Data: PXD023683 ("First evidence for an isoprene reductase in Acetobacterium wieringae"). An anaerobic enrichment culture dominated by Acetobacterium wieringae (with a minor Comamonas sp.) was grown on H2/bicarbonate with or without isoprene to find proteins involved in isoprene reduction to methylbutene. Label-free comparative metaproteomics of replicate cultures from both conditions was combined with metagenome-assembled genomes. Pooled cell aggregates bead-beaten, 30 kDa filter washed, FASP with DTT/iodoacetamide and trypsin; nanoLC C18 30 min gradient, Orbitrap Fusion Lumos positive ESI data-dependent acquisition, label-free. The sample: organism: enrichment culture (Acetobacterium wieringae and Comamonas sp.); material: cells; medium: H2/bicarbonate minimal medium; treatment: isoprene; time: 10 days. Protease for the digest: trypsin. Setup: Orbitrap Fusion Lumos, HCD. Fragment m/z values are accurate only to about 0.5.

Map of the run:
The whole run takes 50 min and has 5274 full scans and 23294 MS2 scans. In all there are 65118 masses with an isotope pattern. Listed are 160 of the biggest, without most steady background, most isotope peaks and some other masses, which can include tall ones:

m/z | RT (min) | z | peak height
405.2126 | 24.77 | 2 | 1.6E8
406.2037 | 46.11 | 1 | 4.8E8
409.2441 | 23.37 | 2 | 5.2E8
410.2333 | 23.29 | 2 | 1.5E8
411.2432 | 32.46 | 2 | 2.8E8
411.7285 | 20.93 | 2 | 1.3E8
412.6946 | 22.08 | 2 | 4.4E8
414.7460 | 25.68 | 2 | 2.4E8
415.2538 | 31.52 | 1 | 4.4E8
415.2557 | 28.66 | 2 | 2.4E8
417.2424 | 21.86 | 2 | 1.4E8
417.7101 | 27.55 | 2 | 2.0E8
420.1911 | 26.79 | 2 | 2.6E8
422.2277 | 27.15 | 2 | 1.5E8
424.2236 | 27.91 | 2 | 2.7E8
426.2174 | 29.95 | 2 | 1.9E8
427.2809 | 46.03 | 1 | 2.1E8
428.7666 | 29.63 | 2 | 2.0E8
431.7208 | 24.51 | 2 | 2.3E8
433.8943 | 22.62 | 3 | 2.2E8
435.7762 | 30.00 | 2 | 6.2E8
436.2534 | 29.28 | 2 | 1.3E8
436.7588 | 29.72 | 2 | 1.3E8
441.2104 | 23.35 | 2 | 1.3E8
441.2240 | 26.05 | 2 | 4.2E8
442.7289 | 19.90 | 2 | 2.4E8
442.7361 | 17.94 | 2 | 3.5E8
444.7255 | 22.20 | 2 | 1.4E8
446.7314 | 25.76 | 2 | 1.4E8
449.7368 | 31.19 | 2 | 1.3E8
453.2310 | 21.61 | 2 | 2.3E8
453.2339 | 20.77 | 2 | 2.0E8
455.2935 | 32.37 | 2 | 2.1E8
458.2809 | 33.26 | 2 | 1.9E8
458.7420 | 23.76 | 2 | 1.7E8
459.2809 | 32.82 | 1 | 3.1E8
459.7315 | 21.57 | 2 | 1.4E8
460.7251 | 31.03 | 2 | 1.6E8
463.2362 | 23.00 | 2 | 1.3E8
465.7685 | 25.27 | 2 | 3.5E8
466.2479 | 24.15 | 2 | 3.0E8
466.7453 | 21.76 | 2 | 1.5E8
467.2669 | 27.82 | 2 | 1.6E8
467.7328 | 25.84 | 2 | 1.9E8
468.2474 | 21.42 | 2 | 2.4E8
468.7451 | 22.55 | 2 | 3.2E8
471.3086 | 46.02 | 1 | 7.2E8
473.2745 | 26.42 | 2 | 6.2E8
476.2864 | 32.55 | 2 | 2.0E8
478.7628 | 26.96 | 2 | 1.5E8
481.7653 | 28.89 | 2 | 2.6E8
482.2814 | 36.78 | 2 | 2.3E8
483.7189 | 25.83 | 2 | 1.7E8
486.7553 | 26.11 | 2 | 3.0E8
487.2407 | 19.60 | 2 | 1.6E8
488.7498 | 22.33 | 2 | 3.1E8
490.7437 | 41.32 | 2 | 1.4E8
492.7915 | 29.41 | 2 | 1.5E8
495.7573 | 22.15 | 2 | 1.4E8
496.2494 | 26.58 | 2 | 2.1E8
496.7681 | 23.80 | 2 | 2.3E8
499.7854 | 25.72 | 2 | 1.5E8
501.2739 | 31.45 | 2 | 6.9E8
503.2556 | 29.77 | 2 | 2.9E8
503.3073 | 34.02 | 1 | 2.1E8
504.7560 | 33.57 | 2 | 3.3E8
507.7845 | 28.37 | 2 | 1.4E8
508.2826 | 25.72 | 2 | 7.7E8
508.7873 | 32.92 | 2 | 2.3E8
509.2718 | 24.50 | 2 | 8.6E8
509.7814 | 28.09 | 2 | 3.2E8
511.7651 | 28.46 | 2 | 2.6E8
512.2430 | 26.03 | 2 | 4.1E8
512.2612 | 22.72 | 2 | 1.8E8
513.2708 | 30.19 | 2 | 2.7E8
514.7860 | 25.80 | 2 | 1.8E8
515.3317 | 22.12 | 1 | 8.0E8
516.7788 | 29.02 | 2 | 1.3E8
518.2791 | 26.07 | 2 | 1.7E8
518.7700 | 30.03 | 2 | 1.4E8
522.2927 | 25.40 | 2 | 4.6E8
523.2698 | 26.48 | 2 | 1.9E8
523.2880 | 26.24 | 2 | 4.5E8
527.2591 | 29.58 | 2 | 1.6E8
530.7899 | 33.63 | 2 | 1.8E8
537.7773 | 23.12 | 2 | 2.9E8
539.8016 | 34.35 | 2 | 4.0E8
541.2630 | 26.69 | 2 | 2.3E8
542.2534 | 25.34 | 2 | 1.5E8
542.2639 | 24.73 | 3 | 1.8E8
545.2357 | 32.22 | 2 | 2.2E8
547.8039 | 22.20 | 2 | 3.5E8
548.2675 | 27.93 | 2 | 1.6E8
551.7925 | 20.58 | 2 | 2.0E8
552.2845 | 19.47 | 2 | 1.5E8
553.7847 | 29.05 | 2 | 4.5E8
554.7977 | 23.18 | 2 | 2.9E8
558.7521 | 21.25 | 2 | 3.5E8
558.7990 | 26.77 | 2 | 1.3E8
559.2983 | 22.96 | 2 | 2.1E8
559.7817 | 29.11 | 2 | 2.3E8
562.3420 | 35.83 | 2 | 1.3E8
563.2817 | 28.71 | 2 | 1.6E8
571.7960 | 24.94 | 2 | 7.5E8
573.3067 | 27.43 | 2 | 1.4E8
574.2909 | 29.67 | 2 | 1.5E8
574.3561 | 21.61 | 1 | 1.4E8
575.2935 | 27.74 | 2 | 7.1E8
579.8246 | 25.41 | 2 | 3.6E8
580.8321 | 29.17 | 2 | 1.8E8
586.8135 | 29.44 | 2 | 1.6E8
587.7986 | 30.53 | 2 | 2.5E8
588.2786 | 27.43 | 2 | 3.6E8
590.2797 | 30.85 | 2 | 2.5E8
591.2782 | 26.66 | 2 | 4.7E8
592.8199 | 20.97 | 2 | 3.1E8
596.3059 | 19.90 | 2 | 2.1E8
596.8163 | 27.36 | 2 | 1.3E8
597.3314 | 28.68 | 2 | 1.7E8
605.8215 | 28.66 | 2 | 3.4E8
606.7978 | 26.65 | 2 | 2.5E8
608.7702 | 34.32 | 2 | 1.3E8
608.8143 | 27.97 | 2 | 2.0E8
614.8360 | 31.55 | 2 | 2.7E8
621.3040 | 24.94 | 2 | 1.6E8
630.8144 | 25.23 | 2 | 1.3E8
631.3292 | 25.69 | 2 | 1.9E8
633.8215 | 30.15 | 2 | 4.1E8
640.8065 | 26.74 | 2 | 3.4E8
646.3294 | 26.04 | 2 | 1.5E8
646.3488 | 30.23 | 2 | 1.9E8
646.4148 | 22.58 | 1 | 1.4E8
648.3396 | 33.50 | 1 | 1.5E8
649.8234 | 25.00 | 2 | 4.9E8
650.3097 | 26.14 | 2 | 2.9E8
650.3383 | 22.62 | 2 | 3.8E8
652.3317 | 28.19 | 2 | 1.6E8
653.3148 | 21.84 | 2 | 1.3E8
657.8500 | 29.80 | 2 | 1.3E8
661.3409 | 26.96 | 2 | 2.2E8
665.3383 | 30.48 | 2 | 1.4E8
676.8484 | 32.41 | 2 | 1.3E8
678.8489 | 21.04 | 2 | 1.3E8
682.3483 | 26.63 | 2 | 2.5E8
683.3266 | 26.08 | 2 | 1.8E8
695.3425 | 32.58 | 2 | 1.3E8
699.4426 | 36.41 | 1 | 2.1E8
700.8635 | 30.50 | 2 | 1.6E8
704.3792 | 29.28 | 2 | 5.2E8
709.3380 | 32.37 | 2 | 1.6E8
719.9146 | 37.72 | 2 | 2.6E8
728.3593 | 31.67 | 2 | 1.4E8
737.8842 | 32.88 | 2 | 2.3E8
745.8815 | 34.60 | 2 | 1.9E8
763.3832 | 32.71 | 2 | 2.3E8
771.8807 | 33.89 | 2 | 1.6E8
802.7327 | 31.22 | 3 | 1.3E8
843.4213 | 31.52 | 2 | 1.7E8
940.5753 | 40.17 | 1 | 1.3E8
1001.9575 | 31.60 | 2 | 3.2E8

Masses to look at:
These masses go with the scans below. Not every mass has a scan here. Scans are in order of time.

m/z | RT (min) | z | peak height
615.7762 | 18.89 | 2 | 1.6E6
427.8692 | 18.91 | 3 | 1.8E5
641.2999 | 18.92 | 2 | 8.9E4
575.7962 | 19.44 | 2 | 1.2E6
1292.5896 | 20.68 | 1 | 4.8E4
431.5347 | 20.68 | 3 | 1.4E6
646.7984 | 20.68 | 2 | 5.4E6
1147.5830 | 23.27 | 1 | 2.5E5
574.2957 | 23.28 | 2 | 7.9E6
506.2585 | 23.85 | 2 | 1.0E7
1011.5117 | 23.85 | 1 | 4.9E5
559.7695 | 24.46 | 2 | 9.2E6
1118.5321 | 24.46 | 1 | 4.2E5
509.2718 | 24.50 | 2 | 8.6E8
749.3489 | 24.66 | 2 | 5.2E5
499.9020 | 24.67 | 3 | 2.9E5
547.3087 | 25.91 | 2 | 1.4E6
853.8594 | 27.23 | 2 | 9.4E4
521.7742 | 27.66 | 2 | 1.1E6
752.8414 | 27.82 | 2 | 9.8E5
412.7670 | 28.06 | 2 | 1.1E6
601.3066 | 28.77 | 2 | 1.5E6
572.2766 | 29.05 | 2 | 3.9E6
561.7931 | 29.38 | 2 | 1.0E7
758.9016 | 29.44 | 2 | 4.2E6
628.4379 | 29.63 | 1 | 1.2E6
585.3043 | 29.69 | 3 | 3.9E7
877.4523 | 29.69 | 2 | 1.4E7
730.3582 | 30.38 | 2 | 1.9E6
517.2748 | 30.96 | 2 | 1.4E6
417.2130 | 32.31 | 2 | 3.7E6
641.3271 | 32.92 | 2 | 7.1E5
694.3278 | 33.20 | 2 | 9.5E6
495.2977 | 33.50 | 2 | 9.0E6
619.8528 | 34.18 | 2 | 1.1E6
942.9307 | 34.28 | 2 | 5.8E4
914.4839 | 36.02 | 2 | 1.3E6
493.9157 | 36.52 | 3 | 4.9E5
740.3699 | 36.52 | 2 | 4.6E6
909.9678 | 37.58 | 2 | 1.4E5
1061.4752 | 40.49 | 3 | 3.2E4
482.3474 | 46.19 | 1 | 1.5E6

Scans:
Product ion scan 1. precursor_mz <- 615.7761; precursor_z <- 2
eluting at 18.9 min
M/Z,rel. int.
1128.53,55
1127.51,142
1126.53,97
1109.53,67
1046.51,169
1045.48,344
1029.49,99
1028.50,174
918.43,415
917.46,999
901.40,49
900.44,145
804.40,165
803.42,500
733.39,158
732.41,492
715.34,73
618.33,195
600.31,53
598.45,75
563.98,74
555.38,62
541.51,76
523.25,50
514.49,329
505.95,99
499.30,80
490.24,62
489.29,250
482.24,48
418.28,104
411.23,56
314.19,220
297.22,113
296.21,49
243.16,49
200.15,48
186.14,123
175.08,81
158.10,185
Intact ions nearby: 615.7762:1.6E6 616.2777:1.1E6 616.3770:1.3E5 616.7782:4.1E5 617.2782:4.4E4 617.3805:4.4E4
Interpretation: NAQNANEANER - near certain, 99%
What each peak is: 158.10 is a2 or y1-NH3; 175.08 is y1; 186.14 is b2; 296.21 is b3-H2O; 297.22 is b3-NH3; 314.19 is b3; 411.23 is b4-NH3; 418.28 is y3; 482.24 is b5-NH3; 489.29 is y4; 490.24 is y4 isotope; 499.30 is b5; 514.49 is y9-H2O++; 523.25 is y9++; 600.31 is y5-H2O; 618.33 is y5; 715.34 is y6-NH3; 732.41 is y6; 733.39 is y6 isotope; 803.42 is y7; 804.40 is y7 isotope; 900.44 is y8-NH3; 901.40 is y8-NH3 isotope; 917.46 is y8; 918.43 is y8 isotope; 1028.50 is y9-NH3 or a10; 1045.48 is y9; 1046.51 is y9 isotope

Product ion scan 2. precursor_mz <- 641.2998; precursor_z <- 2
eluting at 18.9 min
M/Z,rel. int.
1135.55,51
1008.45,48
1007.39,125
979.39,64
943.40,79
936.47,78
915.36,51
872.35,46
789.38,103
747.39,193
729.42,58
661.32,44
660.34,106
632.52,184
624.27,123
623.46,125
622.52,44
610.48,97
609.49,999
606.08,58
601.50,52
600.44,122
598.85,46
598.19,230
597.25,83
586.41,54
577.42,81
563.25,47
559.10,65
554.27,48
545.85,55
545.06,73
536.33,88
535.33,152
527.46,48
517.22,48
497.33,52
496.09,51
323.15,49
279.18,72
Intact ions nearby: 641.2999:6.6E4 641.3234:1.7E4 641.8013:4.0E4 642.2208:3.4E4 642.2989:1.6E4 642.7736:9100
Interpretation: RMEAGDEM(ox)AKK - near certain, 99%
What each peak is: 517.22 is a5; 527.46 is b5-H2O; 563.25 is y10++; 622.52 is y5; 632.52 is parent-H2O++; 660.34 is b6; 661.32 is b6 isotope; 789.38 is b7; 936.47 is b8; 979.39 is a9; 1007.39 is b9; 1008.45 is b9 isotope; 1135.55 is b10

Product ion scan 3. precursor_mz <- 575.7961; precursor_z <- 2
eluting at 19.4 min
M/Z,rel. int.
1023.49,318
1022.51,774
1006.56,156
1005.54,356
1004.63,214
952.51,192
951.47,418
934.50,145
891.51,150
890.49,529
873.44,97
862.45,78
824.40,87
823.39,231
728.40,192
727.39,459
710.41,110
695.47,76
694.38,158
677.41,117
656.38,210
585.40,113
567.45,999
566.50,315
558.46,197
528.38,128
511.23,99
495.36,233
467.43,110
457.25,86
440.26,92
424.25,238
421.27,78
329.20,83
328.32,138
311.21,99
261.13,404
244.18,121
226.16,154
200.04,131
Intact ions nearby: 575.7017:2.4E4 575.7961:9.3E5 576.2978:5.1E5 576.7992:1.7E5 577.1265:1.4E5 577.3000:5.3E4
Interpretation: KAQEQAAYNK - near certain, 99%
What each peak is: 200.04 is b2; 244.18 is y2-NH3; 261.13 is y2; 311.21 is b3-NH3; 328.32 is b3; 424.25 is y3; 440.26 is b4-NH3; 457.25 is b4; 467.43 is y8-H2O++; 495.36 is y4; 585.40 is b5; 656.38 is b6; 677.41 is y6-NH3; 694.38 is y6; 695.47 is y6 isotope; 710.41 is b7-NH3; 727.39 is b7; 728.40 is b7 isotope; 823.39 is y7; 824.40 is y7 isotope; 862.45 is a8; 873.44 is b8-NH3; 890.49 is b8; 891.51 is b8 isotope; 934.50 is y8-NH3; 951.47 is y8; 952.51 is y8 isotope; 1005.54 is y9-NH3; 1006.56 is y9-NH3 isotope; 1022.51 is y9; 1023.49 is y9 isotope

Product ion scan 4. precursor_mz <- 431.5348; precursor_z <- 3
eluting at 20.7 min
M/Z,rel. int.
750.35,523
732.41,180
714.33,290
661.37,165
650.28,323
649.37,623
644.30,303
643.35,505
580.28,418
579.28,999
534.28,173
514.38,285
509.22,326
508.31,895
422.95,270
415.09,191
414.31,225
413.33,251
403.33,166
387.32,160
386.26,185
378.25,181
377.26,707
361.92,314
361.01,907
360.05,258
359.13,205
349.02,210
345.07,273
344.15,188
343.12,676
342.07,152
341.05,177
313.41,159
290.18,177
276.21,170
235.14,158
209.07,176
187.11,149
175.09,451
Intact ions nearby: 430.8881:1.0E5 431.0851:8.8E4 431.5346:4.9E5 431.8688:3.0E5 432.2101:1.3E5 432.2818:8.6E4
Interpretation: KQEQEAAMSDR - near certain, 99%
What each peak is: 175.09 is y1; 290.18 is y2; 313.41 is b5-H2O++; 377.26 is y3; 378.25 is y3 isotope; 386.26 is b3; 508.31 is y4; 509.22 is y4 isotope; 514.38 is b4; 579.28 is y5; 580.28 is y5 isotope; 643.35 is b5; 714.33 is b6

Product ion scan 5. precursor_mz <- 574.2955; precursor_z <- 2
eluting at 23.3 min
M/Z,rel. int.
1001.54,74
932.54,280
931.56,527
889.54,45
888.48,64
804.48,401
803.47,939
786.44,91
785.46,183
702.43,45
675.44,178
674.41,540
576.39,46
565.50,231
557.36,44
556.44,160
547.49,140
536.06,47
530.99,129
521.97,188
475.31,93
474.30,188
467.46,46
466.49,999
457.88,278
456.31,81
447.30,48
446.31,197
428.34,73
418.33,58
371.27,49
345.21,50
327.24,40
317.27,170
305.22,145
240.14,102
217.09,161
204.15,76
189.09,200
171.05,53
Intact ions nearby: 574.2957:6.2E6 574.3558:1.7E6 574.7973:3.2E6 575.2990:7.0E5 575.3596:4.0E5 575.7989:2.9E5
Interpretation: SEKEVEEGLK - near certain, 99%
What each peak is: 189.09 is a2; 217.09 is b2; 317.27 is y3 or a3; 327.24 is b3-H2O; 345.21 is b3; 428.34 is y4-H2O; 446.31 is y4; 447.30 is y4 isotope; 456.31 is b4-H2O; 466.49 is y8++; 474.30 is b4; 521.97 is y9-H2O++; 530.99 is y9++; 565.50 is parent-H2O++; 674.41 is y6; 675.44 is y6 isotope; 702.43 is b6; 785.46 is y7-H2O; 803.47 is y7; 804.48 is y7 isotope; 888.48 is b8; 889.54 is b8 isotope; 931.56 is y8; 932.54 is y8 isotope; 1001.54 is b9

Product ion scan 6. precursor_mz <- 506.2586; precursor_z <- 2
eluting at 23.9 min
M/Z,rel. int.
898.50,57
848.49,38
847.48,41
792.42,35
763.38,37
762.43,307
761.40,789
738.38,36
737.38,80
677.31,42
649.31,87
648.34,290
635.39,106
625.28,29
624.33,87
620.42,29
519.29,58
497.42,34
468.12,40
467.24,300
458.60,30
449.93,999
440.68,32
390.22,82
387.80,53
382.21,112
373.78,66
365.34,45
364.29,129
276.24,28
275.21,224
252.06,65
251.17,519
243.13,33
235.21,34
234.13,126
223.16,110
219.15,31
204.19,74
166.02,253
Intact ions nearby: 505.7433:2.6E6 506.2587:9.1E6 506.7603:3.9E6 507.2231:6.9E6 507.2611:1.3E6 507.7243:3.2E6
Interpretation: IHIEEDAGK - near certain, 99%
What each peak is: 204.19 is y2; 223.16 is a2; 234.13 is b2-NH3; 251.17 is b2; 275.21 is y3; 364.29 is b3; 365.34 is b3 isotope; 390.22 is y4; 449.93 is y8++; 497.42 is parent-H2O++; 519.29 is y5; 648.34 is y6; 649.31 is y6 isotope; 737.38 is b6; 738.38 is b6 isotope; 761.40 is y7; 762.43 is y7 isotope; 847.48 is b8-H2O; 898.50 is y8

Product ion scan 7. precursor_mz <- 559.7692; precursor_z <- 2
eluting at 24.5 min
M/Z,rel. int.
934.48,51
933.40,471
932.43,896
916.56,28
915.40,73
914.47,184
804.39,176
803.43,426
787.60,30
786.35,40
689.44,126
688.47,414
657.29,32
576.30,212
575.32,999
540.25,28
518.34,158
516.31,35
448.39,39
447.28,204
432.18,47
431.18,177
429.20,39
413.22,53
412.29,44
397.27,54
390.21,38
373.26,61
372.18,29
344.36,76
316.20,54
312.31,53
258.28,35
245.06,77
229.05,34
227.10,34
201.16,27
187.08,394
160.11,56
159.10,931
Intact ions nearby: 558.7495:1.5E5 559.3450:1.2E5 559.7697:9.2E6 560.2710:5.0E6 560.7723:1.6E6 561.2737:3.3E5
Interpretation: SVEDIGAGNEK - near certain, 99%
What each peak is: 159.10 is a2; 187.08 is b2; 258.28 is y2-H2O; 316.20 is b3; 372.18 is y3-H2O; 373.26 is y3-NH3; 390.21 is y3; 413.22 is b4-H2O; 429.20 is y4-H2O; 431.18 is b4; 432.18 is b4 isotope; 447.28 is y4; 448.39 is y4 isotope; 518.34 is y5; 575.32 is y6; 576.30 is y6 isotope; 688.47 is y7; 689.44 is y7 isotope; 786.35 is y8-NH3; 803.43 is y8; 804.39 is y8 isotope; 914.47 is y9-H2O; 932.43 is y9; 933.40 is y9 isotope

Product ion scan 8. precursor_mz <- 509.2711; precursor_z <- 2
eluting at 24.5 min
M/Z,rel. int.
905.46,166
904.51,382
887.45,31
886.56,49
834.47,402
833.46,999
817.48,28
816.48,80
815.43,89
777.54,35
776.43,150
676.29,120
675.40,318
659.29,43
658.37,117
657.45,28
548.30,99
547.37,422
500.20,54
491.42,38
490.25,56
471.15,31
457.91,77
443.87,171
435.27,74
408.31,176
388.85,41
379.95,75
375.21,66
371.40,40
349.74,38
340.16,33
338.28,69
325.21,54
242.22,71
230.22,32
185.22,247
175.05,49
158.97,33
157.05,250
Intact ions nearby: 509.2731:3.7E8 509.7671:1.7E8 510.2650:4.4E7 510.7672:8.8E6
Interpretation: LAGTQGDSLR - near certain, 99%
What each peak is: 157.05 is a2 or y1-H2O; 175.05 is y1; 185.22 is b2; 242.22 is b3; 325.21 is b4-H2O; 338.28 is y6++; 375.21 is y3; 388.85 is y7++; 408.31 is y8-H2O++; 443.87 is y9-H2O++; 490.25 is y4; 547.37 is y5; 548.30 is y5 isotope; 657.45 is y6-H2O; 658.37 is y6-NH3; 659.29 is y6-NH3 isotope; 675.40 is y6; 676.29 is y6 isotope; 776.43 is y7; 777.54 is y7 isotope; 815.43 is y8-H2O; 833.46 is y8; 834.47 is y8 isotope; 886.56 is y9-H2O; 904.51 is y9; 905.46 is y9 isotope

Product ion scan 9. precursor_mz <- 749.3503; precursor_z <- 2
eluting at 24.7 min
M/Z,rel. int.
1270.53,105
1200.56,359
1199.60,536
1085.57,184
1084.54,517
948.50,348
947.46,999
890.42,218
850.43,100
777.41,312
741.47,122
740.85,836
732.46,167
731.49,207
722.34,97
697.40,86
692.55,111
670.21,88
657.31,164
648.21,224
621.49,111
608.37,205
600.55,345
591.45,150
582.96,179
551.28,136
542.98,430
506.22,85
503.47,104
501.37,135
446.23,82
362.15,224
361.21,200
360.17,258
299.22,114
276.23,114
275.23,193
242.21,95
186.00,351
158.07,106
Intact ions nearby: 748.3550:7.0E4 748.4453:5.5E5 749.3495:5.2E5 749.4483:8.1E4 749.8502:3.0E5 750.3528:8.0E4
Interpretation: NAIDHGIESEQER - near certain, 99%
What each peak is: 158.07 is a2 or y1-NH3; 186.00 is b2; 299.22 is b3; 542.98 is y9++; 551.28 is b5; 591.45 is y10-H2O++ or b6-NH3; 600.55 is y10++; 608.37 is b6; 648.21 is y5; 692.55 is y12++; 777.41 is y6; 850.43 is b8; 890.42 is y7; 947.46 is y8; 948.50 is y8 isotope; 1084.54 is y9; 1085.57 is y9 isotope; 1199.60 is y10; 1200.56 is y10 isotope

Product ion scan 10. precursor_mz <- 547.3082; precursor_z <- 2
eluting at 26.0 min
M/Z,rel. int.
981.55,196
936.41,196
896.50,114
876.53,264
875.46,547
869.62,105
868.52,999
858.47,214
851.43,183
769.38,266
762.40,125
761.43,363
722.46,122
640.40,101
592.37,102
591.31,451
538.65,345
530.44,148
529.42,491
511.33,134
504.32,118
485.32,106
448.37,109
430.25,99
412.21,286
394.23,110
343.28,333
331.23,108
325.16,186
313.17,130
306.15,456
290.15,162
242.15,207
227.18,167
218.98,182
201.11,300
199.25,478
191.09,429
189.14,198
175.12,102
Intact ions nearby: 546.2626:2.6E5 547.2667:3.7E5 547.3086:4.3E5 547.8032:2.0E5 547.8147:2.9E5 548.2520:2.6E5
Interpretation: none found

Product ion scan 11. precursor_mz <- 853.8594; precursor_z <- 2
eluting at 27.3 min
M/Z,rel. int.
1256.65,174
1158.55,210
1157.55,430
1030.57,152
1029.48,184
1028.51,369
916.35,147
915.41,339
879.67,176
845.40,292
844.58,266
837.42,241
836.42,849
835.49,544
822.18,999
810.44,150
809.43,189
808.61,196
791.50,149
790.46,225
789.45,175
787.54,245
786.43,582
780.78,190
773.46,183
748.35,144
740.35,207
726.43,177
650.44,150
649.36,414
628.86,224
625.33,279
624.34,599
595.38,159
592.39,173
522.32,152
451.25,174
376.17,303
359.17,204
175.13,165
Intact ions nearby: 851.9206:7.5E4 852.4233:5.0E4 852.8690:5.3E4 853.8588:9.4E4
Interpretation: MGM(ox)DVELEHGTDNSR - likely, 65%; else M(ox)GMDVELEHGTDNSR - long shot, 30%
What each peak is for the first candidate: 175.13 is y1; 359.17 is y3-NH3; 376.17 is y3; 451.25 is b4; 522.32 is a5; 592.39 is y5; 628.86 is y11++; 649.36 is y6; 650.44 is y6 isotope; 786.43 is y7; 787.54 is y7 isotope; 915.41 is y8; 916.35 is y8 isotope; 1028.51 is y9; 1029.48 is y9 isotope; 1157.55 is y10; 1158.55 is y10 isotope; 1256.65 is y11

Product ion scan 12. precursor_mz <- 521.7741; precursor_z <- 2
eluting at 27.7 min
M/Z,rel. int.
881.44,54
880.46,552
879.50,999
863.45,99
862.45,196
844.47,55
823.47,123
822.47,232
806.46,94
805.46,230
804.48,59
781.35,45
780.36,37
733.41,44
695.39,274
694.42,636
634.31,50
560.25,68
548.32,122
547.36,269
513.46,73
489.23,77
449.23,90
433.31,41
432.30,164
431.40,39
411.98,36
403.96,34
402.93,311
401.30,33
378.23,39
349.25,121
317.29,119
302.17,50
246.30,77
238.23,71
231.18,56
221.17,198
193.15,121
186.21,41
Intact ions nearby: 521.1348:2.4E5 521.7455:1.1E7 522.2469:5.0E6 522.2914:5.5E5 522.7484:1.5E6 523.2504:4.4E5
Interpretation: YGQYRLSR - toss-up, 55%
What each peak is: 193.15 is a2; 221.17 is b2; 349.25 is b3; 402.93 is y6-H2O++; 411.98 is y6++; 694.42 is y5; 695.39 is y5 isotope; 781.35 is b6; 804.48 is y6-H2O; 805.46 is y6-NH3; 806.46 is y6-NH3 isotope; 822.47 is y6; 823.47 is y6 isotope; 862.45 is y7-NH3; 863.45 is y7-NH3 isotope; 879.50 is y7; 880.46 is y7 isotope

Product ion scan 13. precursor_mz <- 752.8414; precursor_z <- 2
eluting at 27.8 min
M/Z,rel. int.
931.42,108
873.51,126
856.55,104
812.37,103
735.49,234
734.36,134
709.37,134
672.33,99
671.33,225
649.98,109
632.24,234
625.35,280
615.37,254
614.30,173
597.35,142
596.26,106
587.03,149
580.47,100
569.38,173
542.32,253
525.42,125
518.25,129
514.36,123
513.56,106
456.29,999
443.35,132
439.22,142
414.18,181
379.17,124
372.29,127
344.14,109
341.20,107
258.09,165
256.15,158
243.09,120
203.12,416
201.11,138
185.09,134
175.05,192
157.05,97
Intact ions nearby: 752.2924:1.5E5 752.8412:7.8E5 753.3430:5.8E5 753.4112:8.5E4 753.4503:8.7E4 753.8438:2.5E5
Interpretation: TTAEDNPTTNQEAI - very likely, 90%
What each peak is: 175.05 is a2; 185.09 is b2-H2O or y2-H2O; 203.12 is y2 or b2; 256.15 is b3-H2O; 518.25 is b5; 614.30 is b6-H2O; 632.24 is b6; 812.37 is b8-H2O; 873.51 is y8; 931.42 is b9

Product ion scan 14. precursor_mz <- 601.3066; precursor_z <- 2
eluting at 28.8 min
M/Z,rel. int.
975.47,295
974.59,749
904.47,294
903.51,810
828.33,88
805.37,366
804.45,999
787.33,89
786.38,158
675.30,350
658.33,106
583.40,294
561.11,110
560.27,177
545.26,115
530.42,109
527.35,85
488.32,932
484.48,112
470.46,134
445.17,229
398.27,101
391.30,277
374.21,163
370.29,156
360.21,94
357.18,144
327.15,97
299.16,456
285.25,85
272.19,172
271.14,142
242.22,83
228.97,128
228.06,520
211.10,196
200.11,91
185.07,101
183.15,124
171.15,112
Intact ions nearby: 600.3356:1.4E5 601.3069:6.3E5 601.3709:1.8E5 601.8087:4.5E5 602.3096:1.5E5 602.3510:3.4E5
Interpretation: GGIAVEDDANLK - near certain, 99%
What each peak is: 200.11 is a3; 228.06 is b3; 242.22 is y2-H2O; 271.14 is a4; 299.16 is b4; 357.18 is y3-NH3; 370.29 is a5; 374.21 is y3; 398.27 is b5; 445.17 is y4; 527.35 is b6; 560.27 is y5; 658.33 is y6-NH3; 675.30 is y6; 786.38 is y7-H2O; 787.33 is y7-H2O isotope; 804.45 is y7; 805.37 is y7 isotope; 828.33 is b9; 903.51 is y8; 904.47 is y8 isotope; 974.59 is y9; 975.47 is y9 isotope

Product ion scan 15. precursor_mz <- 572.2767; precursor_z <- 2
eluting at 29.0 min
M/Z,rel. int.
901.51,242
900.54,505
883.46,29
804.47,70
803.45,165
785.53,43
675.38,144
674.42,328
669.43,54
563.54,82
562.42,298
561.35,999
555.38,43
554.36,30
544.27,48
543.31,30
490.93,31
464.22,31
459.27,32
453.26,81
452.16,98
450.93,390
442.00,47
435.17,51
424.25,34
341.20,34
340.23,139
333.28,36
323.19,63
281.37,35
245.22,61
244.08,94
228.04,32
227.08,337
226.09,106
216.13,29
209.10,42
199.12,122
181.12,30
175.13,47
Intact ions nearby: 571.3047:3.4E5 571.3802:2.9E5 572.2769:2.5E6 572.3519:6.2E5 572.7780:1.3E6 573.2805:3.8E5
Interpretation: ENPELPMGTR - near certain, 99%
What each peak is: 175.13 is y1; 216.13 is a2; 226.09 is b2-H2O; 227.08 is b2-NH3; 244.08 is b2; 281.37 is y5++; 323.19 is b3-H2O; 333.28 is y3; 341.20 is b3; 450.93 is y8++; 464.22 is y4; 543.31 is y5-H2O; 544.27 is y5-NH3; 555.38 is a5; 561.35 is y5; 562.42 is y5 isotope; 674.42 is y6; 675.38 is y6 isotope; 785.53 is y7-H2O; 803.45 is y7; 804.47 is y7 isotope; 883.46 is y8-NH3; 900.54 is y8; 901.51 is y8 isotope

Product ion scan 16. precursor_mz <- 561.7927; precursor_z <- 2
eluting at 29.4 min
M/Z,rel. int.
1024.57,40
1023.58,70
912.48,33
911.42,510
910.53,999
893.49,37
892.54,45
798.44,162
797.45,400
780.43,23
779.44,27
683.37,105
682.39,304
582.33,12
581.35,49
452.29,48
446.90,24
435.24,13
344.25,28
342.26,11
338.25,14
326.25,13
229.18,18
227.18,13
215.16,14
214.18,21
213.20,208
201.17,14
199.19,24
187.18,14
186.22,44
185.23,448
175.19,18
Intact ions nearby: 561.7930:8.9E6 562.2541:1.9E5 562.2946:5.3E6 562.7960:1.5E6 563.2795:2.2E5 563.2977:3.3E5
Interpretation: VILDTENYR - near certain, 99%
What each peak is: 175.19 is y1; 185.23 is a2; 213.20 is b2; 338.25 is y2; 446.90 is y7-H2O++; 452.29 is y3; 581.35 is y4; 582.33 is y4 isotope; 682.39 is y5; 683.37 is y5 isotope; 779.44 is y6-H2O; 797.45 is y6; 798.44 is y6 isotope; 892.54 is y7-H2O; 910.53 is y7; 911.42 is y7 isotope; 1023.58 is y8; 1024.57 is y8 isotope

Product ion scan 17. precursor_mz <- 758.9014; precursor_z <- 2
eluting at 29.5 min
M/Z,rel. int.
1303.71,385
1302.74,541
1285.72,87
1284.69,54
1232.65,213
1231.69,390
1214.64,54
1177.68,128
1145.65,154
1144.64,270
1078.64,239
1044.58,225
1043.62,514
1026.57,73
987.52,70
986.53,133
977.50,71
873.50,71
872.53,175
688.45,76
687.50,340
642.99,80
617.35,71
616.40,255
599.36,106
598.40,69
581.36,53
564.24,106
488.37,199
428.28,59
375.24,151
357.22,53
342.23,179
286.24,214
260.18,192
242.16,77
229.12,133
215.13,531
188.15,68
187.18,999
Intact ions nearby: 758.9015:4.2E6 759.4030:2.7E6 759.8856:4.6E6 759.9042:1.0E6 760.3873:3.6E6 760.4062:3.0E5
Interpretation: TIASTGNNAAQLDIK - near certain, 99%
What each peak is: 187.18 is a2; 215.13 is b2; 242.16 is y2-H2O; 260.18 is y2; 286.24 is b3; 357.22 is y3-H2O; 375.24 is y3; 488.37 is y4; 598.40 is y5-H2O; 599.36 is y5-NH3; 616.40 is y5; 642.99 is y13-H2O++; 687.50 is y6; 688.45 is y6 isotope; 872.53 is y8; 986.53 is y9; 987.52 is y9 isotope; 1026.57 is y10-NH3; 1043.62 is y10; 1044.58 is y10 isotope; 1144.64 is y11; 1145.65 is y11 isotope; 1214.64 is y12-NH3; 1231.69 is y12; 1232.65 is y12 isotope; 1284.69 is y13-H2O; 1285.72 is y13-NH3; 1302.74 is y13; 1303.71 is y13 isotope

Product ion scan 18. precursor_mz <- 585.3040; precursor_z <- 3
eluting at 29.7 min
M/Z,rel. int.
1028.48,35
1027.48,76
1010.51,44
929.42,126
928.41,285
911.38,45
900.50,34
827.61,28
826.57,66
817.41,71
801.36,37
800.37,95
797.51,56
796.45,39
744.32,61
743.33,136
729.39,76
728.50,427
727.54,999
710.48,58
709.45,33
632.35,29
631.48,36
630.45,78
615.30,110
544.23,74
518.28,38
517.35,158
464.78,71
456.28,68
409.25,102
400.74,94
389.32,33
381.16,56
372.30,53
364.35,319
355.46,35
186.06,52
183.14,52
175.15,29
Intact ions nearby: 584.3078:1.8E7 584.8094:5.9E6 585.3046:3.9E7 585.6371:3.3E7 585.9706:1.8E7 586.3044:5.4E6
Interpretation: NEHYAQGQVPLQTLR - near certain, 99%
What each peak is: 175.15 is y1; 364.35 is y6++; 381.16 is b3; 389.32 is y3; 400.74 is b7++; 464.78 is b8++; 517.35 is y4; 518.28 is y4 isotope; 544.23 is b4; 615.30 is b5; 630.45 is y5; 631.48 is y5 isotope; 709.45 is y6-H2O; 710.48 is y6-NH3; 727.54 is y6; 728.50 is y6 isotope; 743.33 is b6; 744.32 is b6 isotope; 800.37 is b7; 801.36 is b7 isotope; 826.57 is y7; 827.61 is y7 isotope; 911.38 is b8-NH3; 928.41 is b8; 929.42 is b8 isotope; 1010.51 is b9-NH3; 1027.48 is b9; 1028.48 is b9 isotope

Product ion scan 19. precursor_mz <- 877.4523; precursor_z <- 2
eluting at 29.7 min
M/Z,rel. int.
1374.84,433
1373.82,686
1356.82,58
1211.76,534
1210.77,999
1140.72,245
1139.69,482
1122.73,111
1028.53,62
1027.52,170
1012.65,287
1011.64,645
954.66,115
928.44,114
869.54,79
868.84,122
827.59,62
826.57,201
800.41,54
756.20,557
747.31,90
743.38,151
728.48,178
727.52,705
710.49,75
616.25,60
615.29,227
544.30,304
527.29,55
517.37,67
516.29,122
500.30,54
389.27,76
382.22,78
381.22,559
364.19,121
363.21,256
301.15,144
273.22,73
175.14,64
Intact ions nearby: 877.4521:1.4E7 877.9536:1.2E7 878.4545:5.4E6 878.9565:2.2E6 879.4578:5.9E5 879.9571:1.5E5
Same neutral mass as scan 18, in a different charge state and at about the same time. The peaks in common include scan 18's b7, b8, b9, y1, y3, y4, y6 and y7.
Interpretation: NEHYAQGQVPLQTLR - near certain, 99%
What each peak is: 175.14 is y1; 363.21 is b3-H2O; 381.22 is b3; 382.22 is b3 isotope; 389.27 is y3; 500.30 is y4-NH3; 516.29 is a4; 517.37 is y4; 527.29 is b4-NH3; 544.30 is b4; 615.29 is b5; 616.25 is b5 isotope; 710.49 is y6-NH3; 727.52 is y6; 728.48 is y6 isotope; 743.38 is b6; 756.20 is y13++; 800.41 is b7; 826.57 is y7; 827.59 is y7 isotope; 868.84 is parent-H2O++; 928.44 is b8; 954.66 is y8; 1011.64 is y9; 1012.65 is y9 isotope; 1027.52 is b9; 1028.53 is b9 isotope; 1122.73 is y10-NH3; 1139.69 is y10; 1140.72 is y10 isotope; 1210.77 is y11; 1211.76 is y11 isotope; 1356.82 is y12-NH3; 1373.82 is y12; 1374.84 is y12 isotope

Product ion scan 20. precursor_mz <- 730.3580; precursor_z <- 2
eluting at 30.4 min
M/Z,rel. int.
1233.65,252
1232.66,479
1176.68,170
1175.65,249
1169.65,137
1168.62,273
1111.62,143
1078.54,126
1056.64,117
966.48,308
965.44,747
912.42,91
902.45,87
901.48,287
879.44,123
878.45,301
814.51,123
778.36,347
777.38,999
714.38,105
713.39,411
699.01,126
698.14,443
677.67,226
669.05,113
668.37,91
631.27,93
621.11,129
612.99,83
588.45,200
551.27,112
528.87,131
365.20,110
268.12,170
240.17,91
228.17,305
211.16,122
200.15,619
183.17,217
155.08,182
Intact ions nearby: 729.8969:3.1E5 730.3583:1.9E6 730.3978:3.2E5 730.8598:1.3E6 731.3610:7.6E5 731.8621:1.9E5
Interpretation: NIGPISTPEADM(ox)AK - near certain, 99%
What each peak is: 200.15 is a2; 211.16 is b2-NH3; 228.17 is b2; 268.12 is b3-NH3; 365.20 is y3 or b4-NH3; 551.27 is y5; 588.45 is y11++; 777.38 is y7; 778.36 is y7 isotope; 878.45 is y8; 879.44 is y8 isotope; 965.44 is y9; 966.48 is y9 isotope; 1078.54 is y10; 1175.65 is y11; 1176.68 is y11 isotope; 1232.66 is y12; 1233.65 is y12 isotope

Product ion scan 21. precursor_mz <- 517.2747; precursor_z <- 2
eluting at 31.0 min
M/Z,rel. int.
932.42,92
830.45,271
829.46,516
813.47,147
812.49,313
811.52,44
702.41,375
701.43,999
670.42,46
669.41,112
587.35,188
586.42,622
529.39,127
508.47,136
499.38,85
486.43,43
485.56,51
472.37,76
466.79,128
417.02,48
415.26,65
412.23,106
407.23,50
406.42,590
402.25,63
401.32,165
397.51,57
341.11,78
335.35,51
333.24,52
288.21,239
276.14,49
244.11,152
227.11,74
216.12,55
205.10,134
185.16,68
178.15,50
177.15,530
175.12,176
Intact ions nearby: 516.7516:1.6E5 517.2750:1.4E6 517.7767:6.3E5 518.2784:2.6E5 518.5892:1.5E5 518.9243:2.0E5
Interpretation: GFQDGGALIR - near certain, 99%
What each peak is: 175.12 is y1; 177.15 is a2; 205.10 is b2; 288.21 is y2; 333.24 is b3; 401.32 is y3; 402.25 is y3 isotope; 406.42 is y8-H2O++; 415.26 is y8++; 472.37 is y4; 508.47 is parent-H2O++; 529.39 is y5; 586.42 is y6; 587.35 is y6 isotope; 701.43 is y7; 702.41 is y7 isotope; 811.52 is y8-H2O; 812.49 is y8-NH3; 813.47 is y8-NH3 isotope; 829.46 is y8; 830.45 is y8 isotope

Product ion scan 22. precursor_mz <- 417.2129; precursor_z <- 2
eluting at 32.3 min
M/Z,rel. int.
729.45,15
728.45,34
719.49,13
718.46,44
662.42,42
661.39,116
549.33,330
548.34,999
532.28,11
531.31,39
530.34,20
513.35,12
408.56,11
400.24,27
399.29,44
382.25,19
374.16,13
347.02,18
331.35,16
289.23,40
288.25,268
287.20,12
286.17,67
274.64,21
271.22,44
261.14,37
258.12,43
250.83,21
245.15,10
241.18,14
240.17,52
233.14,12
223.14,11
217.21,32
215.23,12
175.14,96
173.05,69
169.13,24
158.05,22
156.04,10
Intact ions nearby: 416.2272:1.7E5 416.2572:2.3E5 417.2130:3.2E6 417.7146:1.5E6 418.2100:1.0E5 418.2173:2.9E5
Interpretation: DGLMELR - likely, 75%
What each peak is: 158.05 is y1-NH3; 173.05 is b2; 175.14 is y1; 258.12 is a3; 271.22 is y2-NH3; 274.64 is y4++; 286.17 is b3; 288.25 is y2; 531.31 is y4-NH3; 532.28 is y4-NH3 isotope; 548.34 is y4; 549.33 is y4 isotope; 661.39 is y5; 662.42 is y5 isotope; 718.46 is y6; 719.49 is y6 isotope

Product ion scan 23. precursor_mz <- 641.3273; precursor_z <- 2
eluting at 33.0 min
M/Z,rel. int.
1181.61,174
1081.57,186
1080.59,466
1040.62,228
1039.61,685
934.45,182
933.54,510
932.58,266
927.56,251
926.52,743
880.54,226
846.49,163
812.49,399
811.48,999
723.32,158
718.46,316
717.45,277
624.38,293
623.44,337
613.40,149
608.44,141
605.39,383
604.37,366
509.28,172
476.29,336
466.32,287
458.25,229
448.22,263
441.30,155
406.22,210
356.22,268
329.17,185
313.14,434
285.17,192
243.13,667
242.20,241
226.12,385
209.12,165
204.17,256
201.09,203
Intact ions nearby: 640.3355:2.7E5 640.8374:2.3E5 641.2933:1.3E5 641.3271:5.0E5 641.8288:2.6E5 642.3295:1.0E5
Interpretation: NQIDPTFYVGK - near certain, 98%
What each peak is: 204.17 is y2; 226.12 is b2-NH3; 243.13 is b2; 285.17 is y3-H2O; 356.22 is b3; 406.22 is y7++; 448.22 is y4-H2O; 466.32 is y4; 613.40 is y5; 811.48 is y7; 812.49 is y7 isotope; 926.52 is y8; 927.56 is y8 isotope; 1039.61 is y9; 1040.62 is y9 isotope

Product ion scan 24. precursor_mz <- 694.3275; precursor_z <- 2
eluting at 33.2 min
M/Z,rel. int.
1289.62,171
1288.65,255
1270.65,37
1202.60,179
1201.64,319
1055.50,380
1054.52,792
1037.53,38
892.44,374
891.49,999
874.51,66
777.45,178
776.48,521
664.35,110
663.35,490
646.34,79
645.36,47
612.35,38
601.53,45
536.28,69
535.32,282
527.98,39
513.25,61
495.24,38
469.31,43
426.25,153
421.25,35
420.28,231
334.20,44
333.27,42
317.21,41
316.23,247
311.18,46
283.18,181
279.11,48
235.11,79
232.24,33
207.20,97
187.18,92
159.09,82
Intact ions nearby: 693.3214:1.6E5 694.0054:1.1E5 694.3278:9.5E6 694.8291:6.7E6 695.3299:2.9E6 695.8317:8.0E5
Interpretation: VSFYDLQDSTGR - near certain, 99%
What each peak is: 159.09 is a2; 187.18 is b2; 232.24 is y2; 316.23 is b3-H2O or y3-NH3; 333.27 is y3; 334.20 is b3; 420.28 is y4; 421.25 is y4 isotope; 469.31 is a4; 527.98 is y9++; 535.32 is y5; 536.28 is y5 isotope; 601.53 is y10++; 612.35 is b5; 645.36 is y6-H2O; 646.34 is y6-NH3; 663.35 is y6; 664.35 is y6 isotope; 776.48 is y7; 777.45 is y7 isotope; 874.51 is y8-NH3; 891.49 is y8; 892.44 is y8 isotope; 1054.52 is y9; 1201.64 is y10; 1202.60 is y10 isotope; 1270.65 is y11-H2O; 1288.65 is y11; 1289.62 is y11 isotope

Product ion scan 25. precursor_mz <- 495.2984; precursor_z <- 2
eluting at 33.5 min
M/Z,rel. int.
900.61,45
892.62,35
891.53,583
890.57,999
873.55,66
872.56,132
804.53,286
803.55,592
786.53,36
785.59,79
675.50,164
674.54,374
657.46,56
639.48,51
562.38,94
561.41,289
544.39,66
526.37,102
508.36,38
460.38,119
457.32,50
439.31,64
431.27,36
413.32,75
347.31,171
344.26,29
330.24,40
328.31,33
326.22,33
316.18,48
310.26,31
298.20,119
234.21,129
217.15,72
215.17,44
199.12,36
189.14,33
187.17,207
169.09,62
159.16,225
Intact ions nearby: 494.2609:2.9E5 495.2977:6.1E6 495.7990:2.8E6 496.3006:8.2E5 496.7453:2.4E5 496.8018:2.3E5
Interpretation: VSELTLLSK - near certain, 99%
What each peak is: 159.16 is a2; 169.09 is b2-H2O; 187.17 is b2; 217.15 is y2-NH3; 234.21 is y2; 298.20 is b3-H2O; 316.18 is b3; 330.24 is y3-NH3; 347.31 is y3; 460.38 is y4; 544.39 is y5-NH3; 561.41 is y5; 562.38 is y5 isotope; 657.46 is y6-NH3; 674.54 is y6; 675.50 is y6 isotope; 785.59 is y7-H2O; 803.55 is y7; 804.53 is y7 isotope; 872.56 is y8-H2O; 890.57 is y8; 891.53 is y8 isotope

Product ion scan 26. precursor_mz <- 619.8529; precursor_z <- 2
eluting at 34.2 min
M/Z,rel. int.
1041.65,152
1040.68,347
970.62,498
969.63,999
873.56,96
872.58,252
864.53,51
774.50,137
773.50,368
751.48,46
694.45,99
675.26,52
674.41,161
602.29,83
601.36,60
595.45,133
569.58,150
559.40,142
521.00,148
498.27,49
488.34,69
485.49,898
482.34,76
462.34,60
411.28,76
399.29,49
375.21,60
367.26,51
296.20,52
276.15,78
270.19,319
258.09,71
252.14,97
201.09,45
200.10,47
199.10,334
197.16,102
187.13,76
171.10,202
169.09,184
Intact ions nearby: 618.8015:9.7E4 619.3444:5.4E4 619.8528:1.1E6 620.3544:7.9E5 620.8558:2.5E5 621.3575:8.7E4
Interpretation: TPAPVVDALVEK - near certain, 99%
What each peak is: 171.10 is a2; 199.10 is b2; 252.14 is b3-H2O; 270.19 is b3; 276.15 is y2; 367.26 is b4; 375.21 is y3; 485.49 is y9++; 488.34 is y4; 521.00 is y10++; 559.40 is y5; 569.58 is y11++; 674.41 is y6; 675.26 is y6 isotope; 751.48 is b8; 773.50 is y7; 774.50 is y7 isotope; 864.53 is b9; 872.58 is y8; 873.56 is y8 isotope; 969.63 is y9; 970.62 is y9 isotope; 1040.68 is y10; 1041.65 is y10 isotope

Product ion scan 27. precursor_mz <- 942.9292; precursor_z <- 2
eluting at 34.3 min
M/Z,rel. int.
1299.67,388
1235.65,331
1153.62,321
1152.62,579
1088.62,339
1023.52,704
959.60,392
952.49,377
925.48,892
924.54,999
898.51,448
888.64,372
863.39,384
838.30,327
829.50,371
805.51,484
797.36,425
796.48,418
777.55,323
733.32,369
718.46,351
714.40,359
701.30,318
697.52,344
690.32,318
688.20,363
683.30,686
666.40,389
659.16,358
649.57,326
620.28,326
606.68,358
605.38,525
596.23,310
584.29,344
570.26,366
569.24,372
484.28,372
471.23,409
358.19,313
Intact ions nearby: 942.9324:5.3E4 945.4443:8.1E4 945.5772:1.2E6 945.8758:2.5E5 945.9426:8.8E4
Interpretation: LDENNFEAM(ox)SLTDEIK - near certain, 99%
What each peak is: 358.19 is b3; 569.24 is b5-NH3; 605.38 is y5; 718.46 is y6; 733.32 is b6; 805.51 is y7; 952.49 is y8; 1023.52 is y9; 1152.62 is y10; 1153.62 is y10 isotope; 1299.67 is y11

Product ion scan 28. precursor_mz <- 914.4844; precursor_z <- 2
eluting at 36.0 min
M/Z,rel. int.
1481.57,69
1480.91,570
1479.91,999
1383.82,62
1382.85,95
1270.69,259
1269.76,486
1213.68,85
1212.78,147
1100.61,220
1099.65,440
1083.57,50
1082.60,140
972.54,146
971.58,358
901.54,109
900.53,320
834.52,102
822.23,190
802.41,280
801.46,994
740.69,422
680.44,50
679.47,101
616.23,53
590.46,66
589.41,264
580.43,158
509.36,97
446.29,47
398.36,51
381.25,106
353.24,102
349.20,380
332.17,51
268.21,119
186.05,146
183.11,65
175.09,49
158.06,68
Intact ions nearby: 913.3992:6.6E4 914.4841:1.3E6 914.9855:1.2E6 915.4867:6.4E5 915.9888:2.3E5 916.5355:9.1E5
Interpretation: NAYPLGLQAVPDSEVVR - near certain, 99%
What each peak is: 175.09 is y1; 186.05 is b2; 332.17 is b3-NH3; 349.20 is b3; 446.29 is b4; 589.41 is y5; 590.46 is y5 isotope; 616.23 is b6; 740.69 is y14++; 801.46 is y7; 802.41 is y7 isotope; 822.23 is y15++; 900.53 is y8; 901.54 is y8 isotope; 971.58 is y9; 972.54 is y9 isotope; 1082.60 is y10-NH3; 1083.57 is y10-NH3 isotope; 1099.65 is y10; 1100.61 is y10 isotope; 1212.78 is y11; 1213.68 is y11 isotope; 1269.76 is y12; 1270.69 is y12 isotope; 1382.85 is y13; 1383.82 is y13 isotope; 1479.91 is y14; 1480.91 is y14 isotope

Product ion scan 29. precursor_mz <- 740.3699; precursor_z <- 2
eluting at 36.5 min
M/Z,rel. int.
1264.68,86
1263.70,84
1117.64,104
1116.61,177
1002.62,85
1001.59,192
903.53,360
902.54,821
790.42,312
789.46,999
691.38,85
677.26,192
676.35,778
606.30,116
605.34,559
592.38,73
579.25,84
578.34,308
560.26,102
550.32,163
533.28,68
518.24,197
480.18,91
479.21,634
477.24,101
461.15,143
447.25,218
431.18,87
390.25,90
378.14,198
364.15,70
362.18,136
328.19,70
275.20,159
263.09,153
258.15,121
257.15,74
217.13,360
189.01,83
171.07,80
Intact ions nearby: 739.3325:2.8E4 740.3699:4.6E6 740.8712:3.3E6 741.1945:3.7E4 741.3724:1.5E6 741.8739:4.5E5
Interpretation: TDFDVILASAGDQK - near certain, 99%
What each peak is: 189.01 is a2; 217.13 is b2; 257.15 is y2-H2O; 258.15 is y2-NH3; 275.20 is y2; 364.15 is b3; 390.25 is y3; 447.25 is y4; 461.15 is b4-H2O; 479.21 is b4; 480.18 is b4 isotope; 518.24 is y5; 550.32 is a5; 560.26 is b5-H2O; 578.34 is b5; 579.25 is b5 isotope; 605.34 is y6; 606.30 is y6 isotope; 676.35 is y7; 677.26 is y7 isotope; 691.38 is b6; 789.46 is y8; 790.42 is y8 isotope; 902.54 is y9; 903.53 is y9 isotope; 1001.59 is y10; 1002.62 is y10 isotope; 1116.61 is y11; 1117.64 is y11 isotope; 1263.70 is y12

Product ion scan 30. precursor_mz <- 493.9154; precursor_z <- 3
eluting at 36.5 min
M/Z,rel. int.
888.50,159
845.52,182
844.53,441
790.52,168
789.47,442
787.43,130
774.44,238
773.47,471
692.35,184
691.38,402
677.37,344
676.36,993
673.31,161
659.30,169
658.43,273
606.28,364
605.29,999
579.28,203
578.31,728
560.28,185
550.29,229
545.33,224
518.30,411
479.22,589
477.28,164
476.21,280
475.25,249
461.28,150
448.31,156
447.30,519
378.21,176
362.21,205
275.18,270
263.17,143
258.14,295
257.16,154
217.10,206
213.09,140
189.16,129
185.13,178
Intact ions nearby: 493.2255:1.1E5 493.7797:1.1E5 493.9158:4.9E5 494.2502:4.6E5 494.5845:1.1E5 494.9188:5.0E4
Same neutral mass as scan 29, at another charge and at about the same time. Recurring here: that scan's b5, b6, y2, y4, y5, y6, y7 and y8.
Interpretation: TDFDVILASAGDQK - near certain, 99%
What each peak is: 189.16 is a2; 217.10 is b2; 257.16 is y2-H2O; 258.14 is y2-NH3; 275.18 is y2; 447.30 is y4; 448.31 is y4 isotope; 461.28 is b4-H2O; 479.22 is b4; 518.30 is y5; 560.28 is b5-H2O; 578.31 is b5; 579.28 is b5 isotope; 605.29 is y6; 606.28 is y6 isotope; 658.43 is b13-H2O++ or y7-H2O; 673.31 is b6-H2O; 676.36 is y7; 677.37 is y7 isotope; 691.38 is b6; 692.35 is b6 isotope; 789.47 is y8; 790.52 is y8 isotope

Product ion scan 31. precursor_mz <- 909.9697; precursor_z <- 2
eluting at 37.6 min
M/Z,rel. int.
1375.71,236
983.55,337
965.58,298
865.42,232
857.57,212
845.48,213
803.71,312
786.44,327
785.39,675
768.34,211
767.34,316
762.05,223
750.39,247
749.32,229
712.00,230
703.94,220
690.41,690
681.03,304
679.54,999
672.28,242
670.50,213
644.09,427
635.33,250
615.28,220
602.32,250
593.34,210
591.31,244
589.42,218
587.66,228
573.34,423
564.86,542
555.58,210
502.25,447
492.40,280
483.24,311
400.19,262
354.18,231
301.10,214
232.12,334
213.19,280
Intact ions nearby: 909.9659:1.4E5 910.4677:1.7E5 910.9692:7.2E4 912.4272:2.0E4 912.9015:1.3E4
Interpretation: ENGVTGGGLPTYGTAVLVN - very likely, 90%
What each peak is: 232.12 is y2; 301.10 is b3; 400.19 is b4; 483.24 is b5-H2O; 615.28 is b7; 672.28 is b8; 767.34 is b9-H2O; 785.39 is b9; 786.44 is b9 isotope; 865.42 is b10-NH3; 965.58 is b11-H2O; 983.55 is b11; 1375.71 is b15

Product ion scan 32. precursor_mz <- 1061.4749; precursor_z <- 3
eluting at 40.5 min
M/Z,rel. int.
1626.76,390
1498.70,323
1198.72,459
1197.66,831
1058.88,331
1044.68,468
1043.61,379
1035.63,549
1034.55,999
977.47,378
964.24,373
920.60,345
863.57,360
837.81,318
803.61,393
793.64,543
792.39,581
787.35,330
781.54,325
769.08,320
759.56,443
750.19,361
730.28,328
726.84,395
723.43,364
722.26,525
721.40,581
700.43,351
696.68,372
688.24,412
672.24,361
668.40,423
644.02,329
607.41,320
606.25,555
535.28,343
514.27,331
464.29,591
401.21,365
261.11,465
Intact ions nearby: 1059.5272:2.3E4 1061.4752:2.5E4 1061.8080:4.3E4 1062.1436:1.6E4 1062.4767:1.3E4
Interpretation: SDESLFDSNIATFEEDGGAYNQADAAGFIK - very likely, 90%
What each peak is: 464.29 is y4; 514.27 is b5-H2O; 535.28 is y5; 606.25 is y6; 721.40 is y7; 792.39 is y8; 920.60 is y9 or b17-H2O++; 1034.55 is y10; 1035.63 is y10 isotope; 1197.66 is y11; 1198.72 is y11 isotope; 1626.76 is y16

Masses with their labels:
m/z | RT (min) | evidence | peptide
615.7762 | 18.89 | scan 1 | NAQNANEANER
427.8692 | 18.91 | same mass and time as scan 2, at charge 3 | RMEAGDEM(ox)AKK
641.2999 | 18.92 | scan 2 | RMEAGDEM(ox)AKK
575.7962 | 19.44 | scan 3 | KAQEQAAYNK
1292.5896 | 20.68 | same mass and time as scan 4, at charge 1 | KQEQEAAMSDR
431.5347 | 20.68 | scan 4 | KQEQEAAMSDR
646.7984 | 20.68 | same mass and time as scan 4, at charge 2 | KQEQEAAMSDR
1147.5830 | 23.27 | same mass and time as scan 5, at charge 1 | SEKEVEEGLK
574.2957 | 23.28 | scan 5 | SEKEVEEGLK
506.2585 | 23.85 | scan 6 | IHIEEDAGK
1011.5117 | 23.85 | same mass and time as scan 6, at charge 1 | IHIEEDAGK
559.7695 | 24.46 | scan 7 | SVEDIGAGNEK
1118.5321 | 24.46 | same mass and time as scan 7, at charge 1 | SVEDIGAGNEK
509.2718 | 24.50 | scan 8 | LAGTQGDSLR
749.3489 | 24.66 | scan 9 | NAIDHGIESEQER
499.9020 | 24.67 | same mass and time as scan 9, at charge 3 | NAIDHGIESEQER
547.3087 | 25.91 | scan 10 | no label
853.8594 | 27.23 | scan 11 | MGM(ox)DVELEHGTDNSR (site uncertain)
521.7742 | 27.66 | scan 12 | YGQYRLSR (uncertain)
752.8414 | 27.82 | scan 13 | TTAEDNPTTNQEAI
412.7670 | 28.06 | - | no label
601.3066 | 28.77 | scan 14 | GGIAVEDDANLK
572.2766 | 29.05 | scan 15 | ENPELPMGTR
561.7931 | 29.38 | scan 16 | VILDTENYR
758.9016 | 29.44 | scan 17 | TIASTGNNAAQLDIK
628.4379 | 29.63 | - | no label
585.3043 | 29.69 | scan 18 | NEHYAQGQVPLQTLR
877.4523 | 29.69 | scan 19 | NEHYAQGQVPLQTLR
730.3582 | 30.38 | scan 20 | NIGPISTPEADM(ox)AK
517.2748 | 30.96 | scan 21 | GFQDGGALIR
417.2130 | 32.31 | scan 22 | DGLMELR (uncertain)
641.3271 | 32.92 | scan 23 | NQIDPTFYVGK
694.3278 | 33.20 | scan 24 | VSFYDLQDSTGR
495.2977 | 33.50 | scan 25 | VSELTLLSK
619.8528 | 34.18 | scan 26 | TPAPVVDALVEK
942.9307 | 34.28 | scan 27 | LDENNFEAM(ox)SLTDEIK
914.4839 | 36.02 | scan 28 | NAYPLGLQAVPDSEVVR
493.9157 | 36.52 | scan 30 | TDFDVILASAGDQK
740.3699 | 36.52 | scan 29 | TDFDVILASAGDQK
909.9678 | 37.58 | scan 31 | ENGVTGGGLPTYGTAVLVN
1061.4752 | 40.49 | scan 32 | SDESLFDSNIATFEEDGGAYNQADAAGFIK
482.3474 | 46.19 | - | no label